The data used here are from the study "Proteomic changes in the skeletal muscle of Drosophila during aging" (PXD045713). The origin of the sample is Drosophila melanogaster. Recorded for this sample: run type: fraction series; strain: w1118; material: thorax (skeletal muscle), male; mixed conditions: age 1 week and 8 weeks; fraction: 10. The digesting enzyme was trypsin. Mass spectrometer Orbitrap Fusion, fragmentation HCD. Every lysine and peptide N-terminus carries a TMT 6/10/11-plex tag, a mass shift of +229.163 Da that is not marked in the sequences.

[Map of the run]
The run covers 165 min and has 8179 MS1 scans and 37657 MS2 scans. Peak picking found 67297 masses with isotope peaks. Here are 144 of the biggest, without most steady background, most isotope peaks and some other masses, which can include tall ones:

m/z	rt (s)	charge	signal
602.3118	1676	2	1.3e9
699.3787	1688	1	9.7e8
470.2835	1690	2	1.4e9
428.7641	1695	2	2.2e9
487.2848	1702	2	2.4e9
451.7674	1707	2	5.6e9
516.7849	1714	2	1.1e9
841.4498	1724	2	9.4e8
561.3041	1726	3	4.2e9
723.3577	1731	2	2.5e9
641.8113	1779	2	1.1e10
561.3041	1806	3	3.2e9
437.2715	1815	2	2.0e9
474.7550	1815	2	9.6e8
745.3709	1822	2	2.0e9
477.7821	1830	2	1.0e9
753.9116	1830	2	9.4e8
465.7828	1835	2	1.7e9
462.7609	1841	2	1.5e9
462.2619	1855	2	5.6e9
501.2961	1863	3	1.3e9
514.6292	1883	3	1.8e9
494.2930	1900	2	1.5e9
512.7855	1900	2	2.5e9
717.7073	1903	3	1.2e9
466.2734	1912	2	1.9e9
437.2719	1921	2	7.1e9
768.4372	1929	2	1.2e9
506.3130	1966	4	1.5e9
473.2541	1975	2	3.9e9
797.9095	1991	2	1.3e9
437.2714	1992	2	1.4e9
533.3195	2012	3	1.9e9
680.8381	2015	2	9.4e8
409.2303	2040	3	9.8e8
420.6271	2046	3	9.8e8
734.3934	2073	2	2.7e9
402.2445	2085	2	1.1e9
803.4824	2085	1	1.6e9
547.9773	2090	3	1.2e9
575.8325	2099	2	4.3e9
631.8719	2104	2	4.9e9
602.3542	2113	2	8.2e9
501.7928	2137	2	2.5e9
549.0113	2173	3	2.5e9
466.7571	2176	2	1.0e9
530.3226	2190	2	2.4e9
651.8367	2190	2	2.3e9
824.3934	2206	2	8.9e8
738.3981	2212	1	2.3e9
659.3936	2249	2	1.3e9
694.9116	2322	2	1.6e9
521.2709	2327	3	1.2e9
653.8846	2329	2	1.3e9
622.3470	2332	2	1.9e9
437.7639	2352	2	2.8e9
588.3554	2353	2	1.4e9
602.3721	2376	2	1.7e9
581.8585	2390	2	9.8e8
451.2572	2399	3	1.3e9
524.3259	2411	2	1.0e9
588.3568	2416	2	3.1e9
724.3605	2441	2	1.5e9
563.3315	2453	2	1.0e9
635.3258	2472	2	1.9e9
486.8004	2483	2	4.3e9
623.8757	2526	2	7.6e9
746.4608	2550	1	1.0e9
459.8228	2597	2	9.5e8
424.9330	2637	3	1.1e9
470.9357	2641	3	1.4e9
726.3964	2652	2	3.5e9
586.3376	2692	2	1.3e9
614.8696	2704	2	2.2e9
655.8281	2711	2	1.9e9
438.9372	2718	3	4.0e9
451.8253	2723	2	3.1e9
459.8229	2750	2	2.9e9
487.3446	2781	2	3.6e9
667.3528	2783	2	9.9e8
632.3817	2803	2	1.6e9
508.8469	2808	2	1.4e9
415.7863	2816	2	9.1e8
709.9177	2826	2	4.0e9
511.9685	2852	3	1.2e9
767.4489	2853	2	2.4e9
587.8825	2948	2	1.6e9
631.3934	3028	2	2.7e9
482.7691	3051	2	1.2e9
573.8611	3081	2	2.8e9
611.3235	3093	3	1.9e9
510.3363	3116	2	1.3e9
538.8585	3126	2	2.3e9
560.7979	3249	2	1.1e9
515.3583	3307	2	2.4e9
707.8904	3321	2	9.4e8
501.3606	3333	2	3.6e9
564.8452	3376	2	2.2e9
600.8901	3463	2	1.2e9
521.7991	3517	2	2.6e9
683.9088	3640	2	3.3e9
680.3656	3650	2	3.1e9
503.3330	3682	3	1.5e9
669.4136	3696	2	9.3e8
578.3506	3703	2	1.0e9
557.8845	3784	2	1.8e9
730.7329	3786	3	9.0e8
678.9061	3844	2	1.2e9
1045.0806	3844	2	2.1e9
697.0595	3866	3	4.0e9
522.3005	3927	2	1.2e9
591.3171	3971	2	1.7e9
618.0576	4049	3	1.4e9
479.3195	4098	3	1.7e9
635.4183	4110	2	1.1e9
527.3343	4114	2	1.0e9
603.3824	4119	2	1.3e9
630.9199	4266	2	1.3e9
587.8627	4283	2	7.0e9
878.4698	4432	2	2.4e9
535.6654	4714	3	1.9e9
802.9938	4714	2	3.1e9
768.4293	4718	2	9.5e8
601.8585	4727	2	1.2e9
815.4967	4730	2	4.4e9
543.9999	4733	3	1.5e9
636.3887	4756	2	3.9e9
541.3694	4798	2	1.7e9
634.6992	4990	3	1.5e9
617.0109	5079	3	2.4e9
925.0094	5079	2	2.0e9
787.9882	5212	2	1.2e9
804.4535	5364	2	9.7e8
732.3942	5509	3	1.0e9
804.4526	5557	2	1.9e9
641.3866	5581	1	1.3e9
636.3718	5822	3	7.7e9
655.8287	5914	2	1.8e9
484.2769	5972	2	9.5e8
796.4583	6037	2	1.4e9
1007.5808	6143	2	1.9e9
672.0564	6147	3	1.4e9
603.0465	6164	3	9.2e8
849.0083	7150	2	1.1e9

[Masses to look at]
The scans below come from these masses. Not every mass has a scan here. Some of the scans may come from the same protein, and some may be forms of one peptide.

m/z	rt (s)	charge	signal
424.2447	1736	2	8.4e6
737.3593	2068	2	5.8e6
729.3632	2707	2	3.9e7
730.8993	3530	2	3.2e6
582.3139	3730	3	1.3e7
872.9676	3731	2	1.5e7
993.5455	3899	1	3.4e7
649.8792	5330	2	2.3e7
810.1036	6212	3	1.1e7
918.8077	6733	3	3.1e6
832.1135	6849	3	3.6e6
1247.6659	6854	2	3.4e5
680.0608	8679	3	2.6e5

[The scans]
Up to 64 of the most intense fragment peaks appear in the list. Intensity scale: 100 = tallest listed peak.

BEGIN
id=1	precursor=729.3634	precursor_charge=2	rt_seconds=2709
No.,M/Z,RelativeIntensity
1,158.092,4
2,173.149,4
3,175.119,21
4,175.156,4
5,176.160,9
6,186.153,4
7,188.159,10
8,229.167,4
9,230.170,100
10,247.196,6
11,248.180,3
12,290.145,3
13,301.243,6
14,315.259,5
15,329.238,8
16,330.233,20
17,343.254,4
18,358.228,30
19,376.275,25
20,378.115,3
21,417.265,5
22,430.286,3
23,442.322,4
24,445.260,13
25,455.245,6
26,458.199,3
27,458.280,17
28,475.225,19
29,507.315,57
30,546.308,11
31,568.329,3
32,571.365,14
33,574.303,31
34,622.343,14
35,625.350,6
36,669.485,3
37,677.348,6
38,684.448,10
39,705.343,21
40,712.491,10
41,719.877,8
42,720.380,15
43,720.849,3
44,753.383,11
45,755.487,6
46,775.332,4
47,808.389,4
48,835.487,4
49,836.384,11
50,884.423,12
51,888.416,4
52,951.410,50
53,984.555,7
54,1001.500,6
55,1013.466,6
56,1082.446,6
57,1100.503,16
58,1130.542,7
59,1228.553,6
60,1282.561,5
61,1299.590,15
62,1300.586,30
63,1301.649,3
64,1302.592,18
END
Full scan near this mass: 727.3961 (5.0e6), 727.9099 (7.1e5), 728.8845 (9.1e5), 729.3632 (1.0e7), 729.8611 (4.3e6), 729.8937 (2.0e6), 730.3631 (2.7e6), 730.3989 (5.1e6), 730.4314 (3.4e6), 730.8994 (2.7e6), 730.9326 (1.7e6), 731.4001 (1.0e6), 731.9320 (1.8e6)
Putative peptide: QSEMMDMK (prob. 0.99)
Source protein: RH72336p (Vps2, Q9VBI3)
Fragment matches: 230.170 -> tag ion, 507.315 -> y2, 951.410 -> b6, 574.303 -> b3, 358.228 -> b1, 376.275 -> y1, 705.343 -> b4, 330.233 -> a1, 1100.503 -> y7, 622.343 -> y3, 445.260 -> b2, 884.423 -> y5, 753.383 -> y4, 546.308 -> a3, 836.384 -> b5, 1082.446 -> b7, 677.348 -> a4, 1013.466 -> y6, 417.265 -> a2, 808.389 -> a5, 720.849 -> parent-NH3++, 378.115 -> MMD internal

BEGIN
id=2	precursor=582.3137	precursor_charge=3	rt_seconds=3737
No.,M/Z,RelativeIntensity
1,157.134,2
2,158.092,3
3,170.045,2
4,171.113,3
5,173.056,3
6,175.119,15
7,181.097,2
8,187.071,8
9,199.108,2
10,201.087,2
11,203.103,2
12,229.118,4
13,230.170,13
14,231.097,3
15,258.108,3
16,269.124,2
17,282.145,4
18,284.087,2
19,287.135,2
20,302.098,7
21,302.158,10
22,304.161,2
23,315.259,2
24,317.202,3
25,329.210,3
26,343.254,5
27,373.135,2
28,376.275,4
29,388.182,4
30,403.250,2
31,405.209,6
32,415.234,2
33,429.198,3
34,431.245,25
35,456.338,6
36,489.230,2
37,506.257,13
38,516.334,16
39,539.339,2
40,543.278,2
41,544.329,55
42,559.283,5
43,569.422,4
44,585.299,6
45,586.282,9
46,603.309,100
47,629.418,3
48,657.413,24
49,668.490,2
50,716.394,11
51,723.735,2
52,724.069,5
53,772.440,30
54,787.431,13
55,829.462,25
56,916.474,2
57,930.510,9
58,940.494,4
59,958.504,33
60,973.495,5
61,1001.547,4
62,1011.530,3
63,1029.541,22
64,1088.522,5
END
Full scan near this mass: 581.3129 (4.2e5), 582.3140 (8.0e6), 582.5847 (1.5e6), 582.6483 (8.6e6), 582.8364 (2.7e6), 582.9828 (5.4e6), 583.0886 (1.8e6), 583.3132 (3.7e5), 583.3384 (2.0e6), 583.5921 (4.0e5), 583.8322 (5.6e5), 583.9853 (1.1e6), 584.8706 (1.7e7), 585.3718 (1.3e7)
Putative peptide: SNLLDGEAIPTTER (prob. 0.99)
Source protein: Lethal(2) giant larvae protein (l(2)gl, P08111)
Fragment matches: 603.309 -> y5, 544.329 -> b3, 958.504 -> b7, 772.440 -> b5, 829.462 -> b6, 431.245 -> b2, 657.413 -> b4, 1029.541 -> b8, 516.334 -> a3, 175.119 -> y1, 506.257 -> y4, 230.170 -> tag ion, 787.431 -> y7, 716.394 -> y6, 302.158 -> y5++, 930.510 -> a7, 586.282 -> y5-NH3, 187.071 -> GE internal, 302.098 -> DGE internal, 585.299 -> y5-H2O, 405.209 -> y3, 1088.522 -> y10, 973.495 -> y9, 1001.547 -> a8, 940.494 -> b7-H2O, 388.182 -> y3-NH3, 229.118 -> LD internal, 317.202 -> b1, 629.418 -> a4, 231.097 -> TE internal, 173.056 -> DG internal, 171.113 -> PT-CO internal, 429.198 -> PTTE internal, 1011.530 -> b8-H2O, 258.108 -> GEA internal, 158.092 -> y1-NH3, 199.108 -> PT internal, 403.250 -> a2, 284.087 -> DGE-H2O internal, 373.135 -> DGEA internal, 287.135 -> y2-NH3, 304.161 -> y2, 201.087 -> EA internal, 203.103 -> TT internal, 181.097 -> PT-H2O internal, 489.230 -> y4-NH3, 916.474 -> y8

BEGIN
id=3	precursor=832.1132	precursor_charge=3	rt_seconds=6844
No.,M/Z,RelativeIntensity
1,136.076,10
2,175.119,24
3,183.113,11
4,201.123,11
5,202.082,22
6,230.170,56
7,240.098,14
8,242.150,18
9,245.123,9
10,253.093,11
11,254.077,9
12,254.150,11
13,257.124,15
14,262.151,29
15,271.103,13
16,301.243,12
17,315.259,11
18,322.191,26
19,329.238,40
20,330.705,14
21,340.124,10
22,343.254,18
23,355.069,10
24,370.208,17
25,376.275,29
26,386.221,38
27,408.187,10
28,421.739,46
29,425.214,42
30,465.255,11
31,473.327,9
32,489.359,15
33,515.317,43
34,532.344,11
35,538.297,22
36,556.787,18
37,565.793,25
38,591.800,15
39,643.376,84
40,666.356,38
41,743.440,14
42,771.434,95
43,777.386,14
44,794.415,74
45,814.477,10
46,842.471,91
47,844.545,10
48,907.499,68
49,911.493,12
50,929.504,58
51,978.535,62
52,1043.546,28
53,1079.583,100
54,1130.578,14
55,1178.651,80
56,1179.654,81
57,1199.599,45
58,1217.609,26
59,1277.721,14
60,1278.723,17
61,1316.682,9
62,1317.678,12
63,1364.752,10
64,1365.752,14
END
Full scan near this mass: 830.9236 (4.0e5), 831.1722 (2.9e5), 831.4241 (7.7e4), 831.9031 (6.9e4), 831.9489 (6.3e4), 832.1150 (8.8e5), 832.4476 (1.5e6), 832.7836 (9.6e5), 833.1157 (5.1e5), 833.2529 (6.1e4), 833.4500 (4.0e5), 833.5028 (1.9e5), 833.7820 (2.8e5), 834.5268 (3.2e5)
Putative peptide: VWQQASNSSVVTAIQQIYSR (prob. 0.99)
Source protein: SD08189p (Dmel\CG5646, Q9VB24)
Fragment matches: 1079.583 -> y9, 771.434 -> b4, 842.471 -> b5, 643.376 -> b3, 1179.654 -> y10 M+1, 1178.651 -> y10, 794.415 -> y6, 907.499 -> y7, 978.535 -> y8, 929.504 -> b6, 230.170 -> tag ion, 1199.599 -> b9-H2O, 515.317 -> b2, 425.214 -> y3, 329.238 -> b1, 666.356 -> y5, 262.151 -> y2, 1043.546 -> b7, 1217.609 -> b9, 175.119 -> y1, 202.082 -> SN internal, 538.297 -> y4, 242.150 -> IQ internal, 1278.723 -> y11 M+1, 370.208 -> IQQ internal, 257.124 -> QQ internal, 777.386 -> y6-NH3, 1130.578 -> b8, 1277.721 -> y11, 1365.752 -> y12 M+1, 743.440 -> a4, 911.493 -> b6-H2O, 301.243 -> a1, 1317.678 -> b10 M+1, 201.123 -> VT internal, 183.113 -> VT-H2O internal, 408.187 -> y3-NH3, 1364.752 -> y12, 136.076 -> immonium Y, 814.477 -> a5, 1316.682 -> b10, 245.123 -> y2-NH3

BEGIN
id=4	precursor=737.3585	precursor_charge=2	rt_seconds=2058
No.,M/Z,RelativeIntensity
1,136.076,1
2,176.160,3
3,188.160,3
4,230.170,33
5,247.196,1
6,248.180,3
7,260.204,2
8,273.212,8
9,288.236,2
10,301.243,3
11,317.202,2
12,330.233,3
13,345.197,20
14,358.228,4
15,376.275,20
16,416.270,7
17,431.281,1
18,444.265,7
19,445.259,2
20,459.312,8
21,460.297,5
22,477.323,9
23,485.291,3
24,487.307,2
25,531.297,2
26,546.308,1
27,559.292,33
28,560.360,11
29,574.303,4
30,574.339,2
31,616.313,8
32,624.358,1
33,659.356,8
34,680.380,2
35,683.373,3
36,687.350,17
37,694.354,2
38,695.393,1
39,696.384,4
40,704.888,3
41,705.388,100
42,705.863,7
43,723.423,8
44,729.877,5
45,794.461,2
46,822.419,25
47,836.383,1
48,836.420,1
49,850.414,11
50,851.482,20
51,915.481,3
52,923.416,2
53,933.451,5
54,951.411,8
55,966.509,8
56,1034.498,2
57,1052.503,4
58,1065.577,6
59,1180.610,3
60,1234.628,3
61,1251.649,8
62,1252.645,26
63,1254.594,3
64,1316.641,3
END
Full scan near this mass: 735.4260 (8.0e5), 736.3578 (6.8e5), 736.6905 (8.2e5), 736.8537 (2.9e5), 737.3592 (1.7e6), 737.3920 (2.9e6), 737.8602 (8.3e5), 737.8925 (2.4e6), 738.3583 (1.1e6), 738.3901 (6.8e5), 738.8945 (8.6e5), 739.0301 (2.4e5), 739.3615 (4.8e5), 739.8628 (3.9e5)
Against scan 1, this peptide measures about 15.99 Da heavier. The peaks in common include scan 1's b1, b2, b3, b5, b6 and y1.
Putative peptide: QSEMMDM[Oxidation]K (prob. 0.90)
Source protein: RH72336p (Vps2, Q9VBI3)
Fragment matches: 230.170 -> tag ion, 376.275 -> y1, 459.312 -> y2-CH4SO, 951.411 -> b6, 358.228 -> b1, 574.303 -> b3, 330.233 -> a1, 923.416 -> a6, 445.259 -> b2, 574.339 -> y3-CH4SO, 836.420 -> y5-CH4SO, 836.383 -> b5, 546.308 -> a3
Apparently also in the isolation window: DVDGAYM[Oxidation]TK (2+), giving 444.265 -> b2, 477.323 -> y2, 559.292 -> b3, 616.313 -> b4, 624.358 -> y3, 687.350 -> b5, 850.414 -> b6, 915.481 -> y6

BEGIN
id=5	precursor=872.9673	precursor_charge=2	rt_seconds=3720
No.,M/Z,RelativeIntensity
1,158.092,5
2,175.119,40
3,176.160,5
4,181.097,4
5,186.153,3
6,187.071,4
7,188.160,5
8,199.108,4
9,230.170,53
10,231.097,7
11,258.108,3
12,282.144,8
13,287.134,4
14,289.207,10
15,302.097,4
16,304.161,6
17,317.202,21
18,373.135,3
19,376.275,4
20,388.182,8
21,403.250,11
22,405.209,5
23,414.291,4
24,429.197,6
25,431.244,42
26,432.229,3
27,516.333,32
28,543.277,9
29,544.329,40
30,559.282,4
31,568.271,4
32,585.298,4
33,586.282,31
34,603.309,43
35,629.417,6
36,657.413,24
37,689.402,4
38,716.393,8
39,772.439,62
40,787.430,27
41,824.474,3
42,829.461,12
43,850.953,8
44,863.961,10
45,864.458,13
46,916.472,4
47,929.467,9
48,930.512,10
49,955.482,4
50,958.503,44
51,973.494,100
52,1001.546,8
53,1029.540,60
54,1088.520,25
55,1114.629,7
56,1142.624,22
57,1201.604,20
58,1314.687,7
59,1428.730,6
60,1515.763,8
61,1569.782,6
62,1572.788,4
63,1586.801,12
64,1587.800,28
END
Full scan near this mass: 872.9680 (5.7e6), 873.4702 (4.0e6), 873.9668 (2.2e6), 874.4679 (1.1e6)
The same neutral mass as scan 2, at another charge and at about the same time. Recurring here: scan 2's y2, y3, y5, y6, y7, y8, y9 and y10.
Putative peptide: SNLLDGEAIPTTER (prob. 0.99)
Source protein: Lethal(2) giant larvae protein (l(2)gl, P08111)
Fragment matches: 973.494 -> y9, 772.439 -> b5, 1029.540 -> b8, 230.170 -> tag ion, 958.503 -> b7, 603.309 -> y5, 431.244 -> b2, 544.329 -> b3, 175.119 -> y1, 516.333 -> a3, 586.282 -> y5-NH3, 787.430 -> y7, 1088.520 -> y10, 657.413 -> b4, 1142.624 -> b9, 317.202 -> b1, 1201.604 -> y11, 864.458 -> parent-NH3++, 829.461 -> b6, 403.250 -> a2, 930.512 -> a7, 289.207 -> a1, 863.961 -> parent-H2O++, 388.182 -> y3-NH3, 1001.546 -> a8, 716.393 -> y6, 1114.629 -> a9, 1314.687 -> y12, 231.097 -> TE internal, 629.417 -> a4, 1428.730 -> y13, 304.161 -> y2, 429.197 -> PTTE internal, 405.209 -> y3, 158.092 -> y1-NH3, 916.472 -> y8, 955.482 -> y9-H2O, 302.097 -> DGE internal, 199.108 -> PT internal, 181.097 -> PT-H2O internal, 585.298 -> y5-H2O, 187.071 -> GE internal, 287.134 -> y2-NH3, 373.135 -> DGEA internal, 258.108 -> GEA internal

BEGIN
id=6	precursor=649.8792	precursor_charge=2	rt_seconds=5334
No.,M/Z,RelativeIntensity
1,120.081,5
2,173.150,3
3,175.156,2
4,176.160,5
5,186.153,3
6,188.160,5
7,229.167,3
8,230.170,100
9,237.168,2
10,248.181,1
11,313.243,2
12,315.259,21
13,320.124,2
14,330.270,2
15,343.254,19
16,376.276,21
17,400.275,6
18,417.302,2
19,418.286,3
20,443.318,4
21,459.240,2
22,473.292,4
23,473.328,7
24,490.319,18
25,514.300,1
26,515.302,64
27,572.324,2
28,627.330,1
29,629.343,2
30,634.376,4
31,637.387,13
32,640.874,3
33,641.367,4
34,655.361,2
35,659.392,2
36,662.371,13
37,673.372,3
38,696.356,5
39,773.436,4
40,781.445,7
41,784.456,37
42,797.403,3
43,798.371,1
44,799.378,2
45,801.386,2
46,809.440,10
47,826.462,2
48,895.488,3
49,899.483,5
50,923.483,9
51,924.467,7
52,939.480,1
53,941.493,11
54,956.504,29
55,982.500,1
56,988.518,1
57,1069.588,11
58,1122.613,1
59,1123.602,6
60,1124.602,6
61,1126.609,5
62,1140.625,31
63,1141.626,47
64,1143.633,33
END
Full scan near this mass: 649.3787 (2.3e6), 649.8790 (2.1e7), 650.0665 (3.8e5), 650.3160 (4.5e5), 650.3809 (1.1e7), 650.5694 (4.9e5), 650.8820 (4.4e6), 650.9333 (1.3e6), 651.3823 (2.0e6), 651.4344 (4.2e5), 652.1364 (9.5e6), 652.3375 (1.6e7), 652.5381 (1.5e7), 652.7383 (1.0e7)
Putative peptide: IGDFFNK (prob. 0.99)
Source protein: Rabconnectin-3B, isoform A (Rbcn-3B, Q9W543)
Fragment matches: 230.170 -> tag ion, 515.302 -> b3, 784.456 -> y4, 956.504 -> y6, 315.259 -> a1, 376.276 -> y1, 343.254 -> b1, 490.319 -> y2, 637.387 -> y3, 662.371 -> b4, 809.440 -> b5, 923.483 -> b6, 781.445 -> a5, 400.275 -> b2, 120.081 -> immonium F, 899.483 -> y5, 634.376 -> a4, 473.292 -> y2-NH3, 641.367 -> parent-NH3++, 640.874 -> parent-H2O++, 895.488 -> a6, 320.124 -> GDF internal, 939.480 -> y6-NH3

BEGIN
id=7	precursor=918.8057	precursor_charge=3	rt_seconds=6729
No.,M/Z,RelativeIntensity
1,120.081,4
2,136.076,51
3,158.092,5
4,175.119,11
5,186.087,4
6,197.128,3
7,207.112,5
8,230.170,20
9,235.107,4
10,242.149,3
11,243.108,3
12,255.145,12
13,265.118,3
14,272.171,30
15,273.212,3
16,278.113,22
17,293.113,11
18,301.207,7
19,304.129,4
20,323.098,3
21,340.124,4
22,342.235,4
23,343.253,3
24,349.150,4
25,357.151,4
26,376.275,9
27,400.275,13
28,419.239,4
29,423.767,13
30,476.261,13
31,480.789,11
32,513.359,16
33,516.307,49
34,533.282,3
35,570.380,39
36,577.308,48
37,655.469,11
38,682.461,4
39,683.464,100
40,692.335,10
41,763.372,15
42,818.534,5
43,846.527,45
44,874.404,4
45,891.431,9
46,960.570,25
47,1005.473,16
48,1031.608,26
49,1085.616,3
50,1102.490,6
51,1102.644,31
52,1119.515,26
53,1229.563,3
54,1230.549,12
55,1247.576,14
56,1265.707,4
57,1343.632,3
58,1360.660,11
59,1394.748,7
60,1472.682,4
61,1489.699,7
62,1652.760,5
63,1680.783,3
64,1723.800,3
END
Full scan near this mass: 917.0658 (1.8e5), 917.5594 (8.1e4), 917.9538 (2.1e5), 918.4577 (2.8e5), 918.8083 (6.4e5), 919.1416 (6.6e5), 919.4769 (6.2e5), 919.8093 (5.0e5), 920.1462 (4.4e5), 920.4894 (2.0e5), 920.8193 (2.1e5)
Putative peptide: AVLGLYNAAYELQNNQADTGFPR (prob. 0.99)
Source protein: Membrane-associated protein Hem (Hem, P55162)
Fragment matches: 683.464 -> b5, 136.076 -> immonium Y, 577.308 -> y5, 846.527 -> b6, 570.380 -> b4, 1102.644 -> b9, 272.171 -> y2, 1119.515 -> y10, 1031.608 -> b8, 960.570 -> b7, 278.113 -> YN internal, 230.170 -> tag ion, 513.359 -> b3, 1005.473 -> y9, 763.372 -> y7, 1247.576 -> y11, 476.261 -> y4, 400.275 -> b2, 255.145 -> y2-NH3, 1230.549 -> y11-NH3, 655.469 -> a5, 175.119 -> y1, 1360.660 -> y12, 293.113 -> YE internal, 692.335 -> y6, 891.431 -> y8, 1394.748 -> b11, 301.207 -> b1, 1489.699 -> y13, 1102.490 -> y10-NH3, 207.112 -> AY-CO internal, 1652.760 -> y14, 158.092 -> y1-NH3, 818.534 -> a6, 1265.707 -> b10, 874.404 -> y8-NH3, 357.151 -> QNN internal, 120.081 -> immonium F, 419.239 -> y3, 349.150 -> YNA internal, 186.087 -> NA internal, 235.107 -> AY internal, 1472.682 -> y13-NH3, 273.212 -> a1, 242.149 -> LQ internal, 1229.563 -> y11-H2O, 1085.616 -> b9-NH3, 243.108 -> QN internal, 1343.632 -> y12-NH3, 265.118 -> YE-CO internal, 1723.800 -> y15

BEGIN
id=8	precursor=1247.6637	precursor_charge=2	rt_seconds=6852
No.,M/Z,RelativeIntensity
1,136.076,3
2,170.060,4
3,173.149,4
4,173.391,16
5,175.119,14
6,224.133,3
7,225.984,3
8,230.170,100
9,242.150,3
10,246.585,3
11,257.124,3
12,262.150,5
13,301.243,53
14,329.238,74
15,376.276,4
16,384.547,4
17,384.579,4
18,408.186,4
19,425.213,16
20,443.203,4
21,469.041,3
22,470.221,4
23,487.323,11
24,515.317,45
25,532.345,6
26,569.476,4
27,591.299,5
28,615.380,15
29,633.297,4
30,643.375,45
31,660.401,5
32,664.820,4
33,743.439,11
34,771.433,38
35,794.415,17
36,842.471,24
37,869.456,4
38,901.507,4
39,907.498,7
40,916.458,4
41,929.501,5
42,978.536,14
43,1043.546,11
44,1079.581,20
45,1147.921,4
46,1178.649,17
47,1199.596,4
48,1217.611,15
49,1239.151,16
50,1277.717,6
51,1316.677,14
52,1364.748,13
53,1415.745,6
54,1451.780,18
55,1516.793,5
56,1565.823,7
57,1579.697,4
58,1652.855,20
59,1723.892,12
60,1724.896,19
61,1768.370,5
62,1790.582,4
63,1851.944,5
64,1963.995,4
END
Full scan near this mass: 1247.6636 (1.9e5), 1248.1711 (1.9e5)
The same neutral mass as scan 3, in a different charge state and at about the same time. Recurring here: that scan's y3, y6, y7, y8, y9, y10, y11 and y12.
Putative peptide: VWQQASNSSVVTAIQQIYSR (prob. 0.99)
Source protein: SD08189p (Dmel\CG5646, Q9VB24)
Fragment matches: 230.170 -> tag ion, 329.238 -> b1, 301.243 -> a1, 643.375 -> b3, 515.317 -> b2, 771.433 -> b4, 842.471 -> b5, 1652.855 -> y15, 1079.581 -> y9, 1724.896 -> y16 M+1, 1451.780 -> y13, 794.415 -> y6, 1178.649 -> y10, 1239.151 -> parent-NH3++, 425.213 -> y3, 1217.611 -> b9, 615.380 -> a3, 175.119 -> y1, 978.536 -> y8, 1316.677 -> b10, 1364.748 -> y12, 1723.892 -> y16, 1043.546 -> b7, 487.323 -> a2, 743.439 -> a4, 1565.823 -> y14, 907.498 -> y7, 1415.745 -> b11, 1277.717 -> y11, 1851.944 -> y17, 1516.793 -> b12, 262.150 -> y2, 929.501 -> b6, 901.507 -> a6, 1199.596 -> b9-H2O, 408.186 -> y3-NH3, 443.203 -> WQQ internal, 242.150 -> IQ internal, 257.124 -> QQ internal, 136.076 -> immonium Y

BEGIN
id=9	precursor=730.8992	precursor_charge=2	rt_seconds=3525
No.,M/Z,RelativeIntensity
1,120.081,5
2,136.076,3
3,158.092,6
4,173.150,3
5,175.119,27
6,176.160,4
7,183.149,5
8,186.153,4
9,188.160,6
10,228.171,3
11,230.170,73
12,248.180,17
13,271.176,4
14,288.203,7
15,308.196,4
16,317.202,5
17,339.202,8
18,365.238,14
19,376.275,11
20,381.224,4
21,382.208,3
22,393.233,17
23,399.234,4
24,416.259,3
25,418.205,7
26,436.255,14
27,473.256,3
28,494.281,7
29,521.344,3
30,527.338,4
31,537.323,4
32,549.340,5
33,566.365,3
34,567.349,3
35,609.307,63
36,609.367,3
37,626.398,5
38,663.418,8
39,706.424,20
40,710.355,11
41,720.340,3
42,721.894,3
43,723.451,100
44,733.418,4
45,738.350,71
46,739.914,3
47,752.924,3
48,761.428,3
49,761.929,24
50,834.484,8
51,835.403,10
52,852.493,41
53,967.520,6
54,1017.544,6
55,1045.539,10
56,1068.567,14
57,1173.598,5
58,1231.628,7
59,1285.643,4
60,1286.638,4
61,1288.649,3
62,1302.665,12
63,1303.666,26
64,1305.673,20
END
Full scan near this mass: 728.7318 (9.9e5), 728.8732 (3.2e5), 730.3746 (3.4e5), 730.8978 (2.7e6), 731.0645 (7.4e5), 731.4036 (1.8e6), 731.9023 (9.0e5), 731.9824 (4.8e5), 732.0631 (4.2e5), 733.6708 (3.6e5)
Putative peptide: YTDEPPIQLR (prob. 0.99)
Source protein: Patronin (Patronin, A1ZAU8)
Fragment matches: 723.451 -> y6, 230.170 -> tag ion, 738.350 -> b4, 609.307 -> b3, 852.493 -> y7, 175.119 -> y1, 706.424 -> y6-NH3, 393.233 -> b1, 436.255 -> PPIQ internal, 1068.567 -> y9, 365.238 -> a1, 710.355 -> a4, 835.403 -> b5, 1045.539 -> b7, 339.202 -> PIQ internal, 834.484 -> y7-H2O, 494.281 -> b2, 288.203 -> y2, 158.092 -> y1-NH3, 967.520 -> y8, 1017.544 -> a7, 1173.598 -> b8, 626.398 -> y5, 549.340 -> PPIQL internal, 308.196 -> PPI internal, 399.234 -> y3-NH3, 271.176 -> y2-NH3, 720.340 -> b4-H2O, 721.894 -> parent-H2O++, 136.076 -> immonium Y, 609.367 -> y5-NH3, 416.259 -> y3

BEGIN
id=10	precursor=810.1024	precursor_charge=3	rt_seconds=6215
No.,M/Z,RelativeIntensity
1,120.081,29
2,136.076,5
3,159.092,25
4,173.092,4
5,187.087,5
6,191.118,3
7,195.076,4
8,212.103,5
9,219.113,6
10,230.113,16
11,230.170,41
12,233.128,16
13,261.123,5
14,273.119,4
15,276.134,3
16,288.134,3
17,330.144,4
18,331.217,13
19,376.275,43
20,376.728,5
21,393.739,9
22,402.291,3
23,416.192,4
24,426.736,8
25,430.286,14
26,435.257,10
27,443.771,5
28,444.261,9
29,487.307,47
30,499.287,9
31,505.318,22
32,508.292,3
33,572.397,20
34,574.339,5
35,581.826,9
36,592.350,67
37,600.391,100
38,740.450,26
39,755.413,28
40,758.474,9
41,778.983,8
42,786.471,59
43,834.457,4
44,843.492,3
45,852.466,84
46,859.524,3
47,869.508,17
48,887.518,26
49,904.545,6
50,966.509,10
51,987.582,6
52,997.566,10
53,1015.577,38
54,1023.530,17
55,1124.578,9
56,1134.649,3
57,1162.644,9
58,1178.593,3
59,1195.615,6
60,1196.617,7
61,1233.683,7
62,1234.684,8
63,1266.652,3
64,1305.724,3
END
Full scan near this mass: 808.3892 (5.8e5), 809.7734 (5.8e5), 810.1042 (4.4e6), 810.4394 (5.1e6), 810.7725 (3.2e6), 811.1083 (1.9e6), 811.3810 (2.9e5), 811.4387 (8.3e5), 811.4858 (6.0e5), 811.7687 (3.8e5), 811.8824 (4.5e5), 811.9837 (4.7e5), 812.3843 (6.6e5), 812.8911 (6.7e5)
Putative peptide: TVGIWTQFAATGNPYSEK (prob. 0.99)
Source protein: Carboxylic ester hydrolase (alpha-Est7, Q9VIB5)
Fragment matches: 600.391 -> b4, 852.466 -> y5, 592.350 -> y3, 786.471 -> b5, 487.307 -> b3, 376.275 -> y1, 230.170 -> tag ion, 1015.577 -> b7, 120.081 -> immonium F, 755.413 -> y4, 887.518 -> b6, 159.092 -> immonium W, 505.318 -> y2, 572.397 -> a4, 869.508 -> b6-H2O, 1023.530 -> y7, 233.128 -> PY-CO internal, 230.113 -> TQ internal, 430.286 -> b2, 331.217 -> b1, 966.509 -> y6, 997.566 -> b7-H2O, 758.474 -> a5, 1124.578 -> y8, 1162.644 -> b8, 426.736 -> y5++, 1234.684 -> b9 M+1, 1233.683 -> b9, 1196.617 -> y9 M+1, 219.113 -> FA internal, 1195.615 -> y9, 987.582 -> a7, 212.103 -> NP internal, 261.123 -> PY internal, 136.076 -> immonium Y, 574.339 -> y3-H2O, 173.092 -> AT internal, 834.457 -> y5-H2O, 416.192 -> WTQ internal, 273.119 -> TGN internal, 276.134 -> QF internal, 402.291 -> a2, 191.118 -> FA-CO internal, 288.134 -> WT internal, 1266.652 -> y10, 1134.649 -> a8, 859.524 -> a6, 1178.593 -> y9-NH3

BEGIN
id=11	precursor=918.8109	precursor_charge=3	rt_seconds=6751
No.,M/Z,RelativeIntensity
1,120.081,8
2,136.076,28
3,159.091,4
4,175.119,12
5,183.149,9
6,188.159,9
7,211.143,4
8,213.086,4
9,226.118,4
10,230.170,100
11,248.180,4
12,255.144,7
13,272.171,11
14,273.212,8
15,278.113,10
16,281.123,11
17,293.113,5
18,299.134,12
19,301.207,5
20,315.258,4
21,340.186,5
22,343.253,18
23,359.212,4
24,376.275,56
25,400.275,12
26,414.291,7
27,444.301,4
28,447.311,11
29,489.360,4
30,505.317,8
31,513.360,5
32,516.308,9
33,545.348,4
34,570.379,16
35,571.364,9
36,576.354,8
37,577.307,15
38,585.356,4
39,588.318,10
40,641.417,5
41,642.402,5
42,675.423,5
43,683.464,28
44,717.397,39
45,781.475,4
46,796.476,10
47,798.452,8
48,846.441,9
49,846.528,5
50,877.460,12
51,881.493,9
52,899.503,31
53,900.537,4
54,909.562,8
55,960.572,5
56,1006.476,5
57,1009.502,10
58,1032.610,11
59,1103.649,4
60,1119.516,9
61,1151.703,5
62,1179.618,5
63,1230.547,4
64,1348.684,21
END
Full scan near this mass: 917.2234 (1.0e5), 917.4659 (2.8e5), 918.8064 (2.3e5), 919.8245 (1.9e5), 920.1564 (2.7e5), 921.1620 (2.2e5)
The same precursor as scan 7 and at about the same time. The peaks in common include scan 7's b4, b5, b6, b7, y1, y2, y5 and y10.
Putative peptide: AVLGLYNAAYELQNNQADTGFPR (prob. 0.99)
Source protein: Membrane-associated protein Hem (Hem, P55162)
Fragment matches: 230.170 -> tag ion, 136.076 -> immonium Y, 683.464 -> b5, 570.379 -> b4, 577.307 -> y5, 175.119 -> y1, 400.275 -> b2, 272.171 -> y2, 1119.516 -> y10, 273.212 -> a1, 120.081 -> immonium F, 255.144 -> y2-NH3, 513.360 -> b3, 301.207 -> b1, 960.572 -> b7, 846.528 -> b6, 1230.547 -> y11-NH3

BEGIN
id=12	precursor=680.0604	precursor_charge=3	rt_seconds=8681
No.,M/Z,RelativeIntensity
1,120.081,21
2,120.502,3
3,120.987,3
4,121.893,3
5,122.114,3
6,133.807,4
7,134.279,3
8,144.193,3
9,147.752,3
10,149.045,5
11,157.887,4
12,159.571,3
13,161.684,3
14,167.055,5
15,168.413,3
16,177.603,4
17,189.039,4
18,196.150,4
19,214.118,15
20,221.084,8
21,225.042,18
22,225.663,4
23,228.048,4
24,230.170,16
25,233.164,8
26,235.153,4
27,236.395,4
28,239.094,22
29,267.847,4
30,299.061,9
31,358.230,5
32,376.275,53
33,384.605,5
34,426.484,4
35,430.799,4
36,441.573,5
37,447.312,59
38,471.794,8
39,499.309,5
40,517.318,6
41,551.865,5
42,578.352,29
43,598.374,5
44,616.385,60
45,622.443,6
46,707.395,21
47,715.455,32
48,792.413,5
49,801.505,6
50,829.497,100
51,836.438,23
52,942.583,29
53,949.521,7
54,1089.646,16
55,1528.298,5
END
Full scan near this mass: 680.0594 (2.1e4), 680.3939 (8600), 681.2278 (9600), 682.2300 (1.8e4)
Putative peptide: SLSVVNIFLEEMAK (prob. 0.99)
Source protein: Membrane-associated protein Hem (Hem, P55162)
Fragment matches: 829.497 -> b6, 616.385 -> b4, 447.312 -> y2, 376.275 -> y1, 715.455 -> b5, 942.583 -> b7, 578.352 -> y3, 836.438 -> y5, 707.395 -> y4, 120.081 -> immonium F, 1089.646 -> b8, 230.170 -> tag ion, 214.118 -> VN internal, 949.521 -> y6, 517.318 -> b3, 801.505 -> a6, 598.374 -> b4-H2O, 499.309 -> b3-H2O

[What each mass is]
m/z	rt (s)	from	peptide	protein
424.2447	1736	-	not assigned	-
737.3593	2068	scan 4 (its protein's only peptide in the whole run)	QSEMMDM[Oxidation]K	Vps2 (rests on one peptide)
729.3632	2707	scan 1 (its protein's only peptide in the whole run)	QSEMMDMK	Vps2 (rests on one peptide)
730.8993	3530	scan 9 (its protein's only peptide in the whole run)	YTDEPPIQLR	Patronin (rests on one peptide)
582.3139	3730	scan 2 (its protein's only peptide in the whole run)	SNLLDGEAIPTTER	l(2)gl (rests on one peptide)
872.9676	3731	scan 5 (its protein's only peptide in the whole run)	SNLLDGEAIPTTER	l(2)gl (rests on one peptide)
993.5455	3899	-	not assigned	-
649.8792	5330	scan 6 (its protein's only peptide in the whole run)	IGDFFNK	Rbcn-3B (rests on one peptide)
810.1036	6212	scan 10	TVGIWTQFAATGNPYSEK	alpha-Est7
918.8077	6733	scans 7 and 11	AVLGLYNAAYELQNNQADTGFPR	Hem
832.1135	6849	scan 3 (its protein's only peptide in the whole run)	VWQQASNSSVVTAIQQIYSR	SD08189p (Q9VB24) (rests on one peptide)
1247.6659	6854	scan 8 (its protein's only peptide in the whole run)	VWQQASNSSVVTAIQQIYSR	SD08189p (Q9VB24) (rests on one peptide)
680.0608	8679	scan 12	SLSVVNIFLEEMAK	Hem

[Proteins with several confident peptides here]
- Scans 7, 11 and 12: 2 peptides of Membrane-associated protein Hem (Hem, P55162). These scans cover residues 150-172 and 595-608 of its 1126 residues.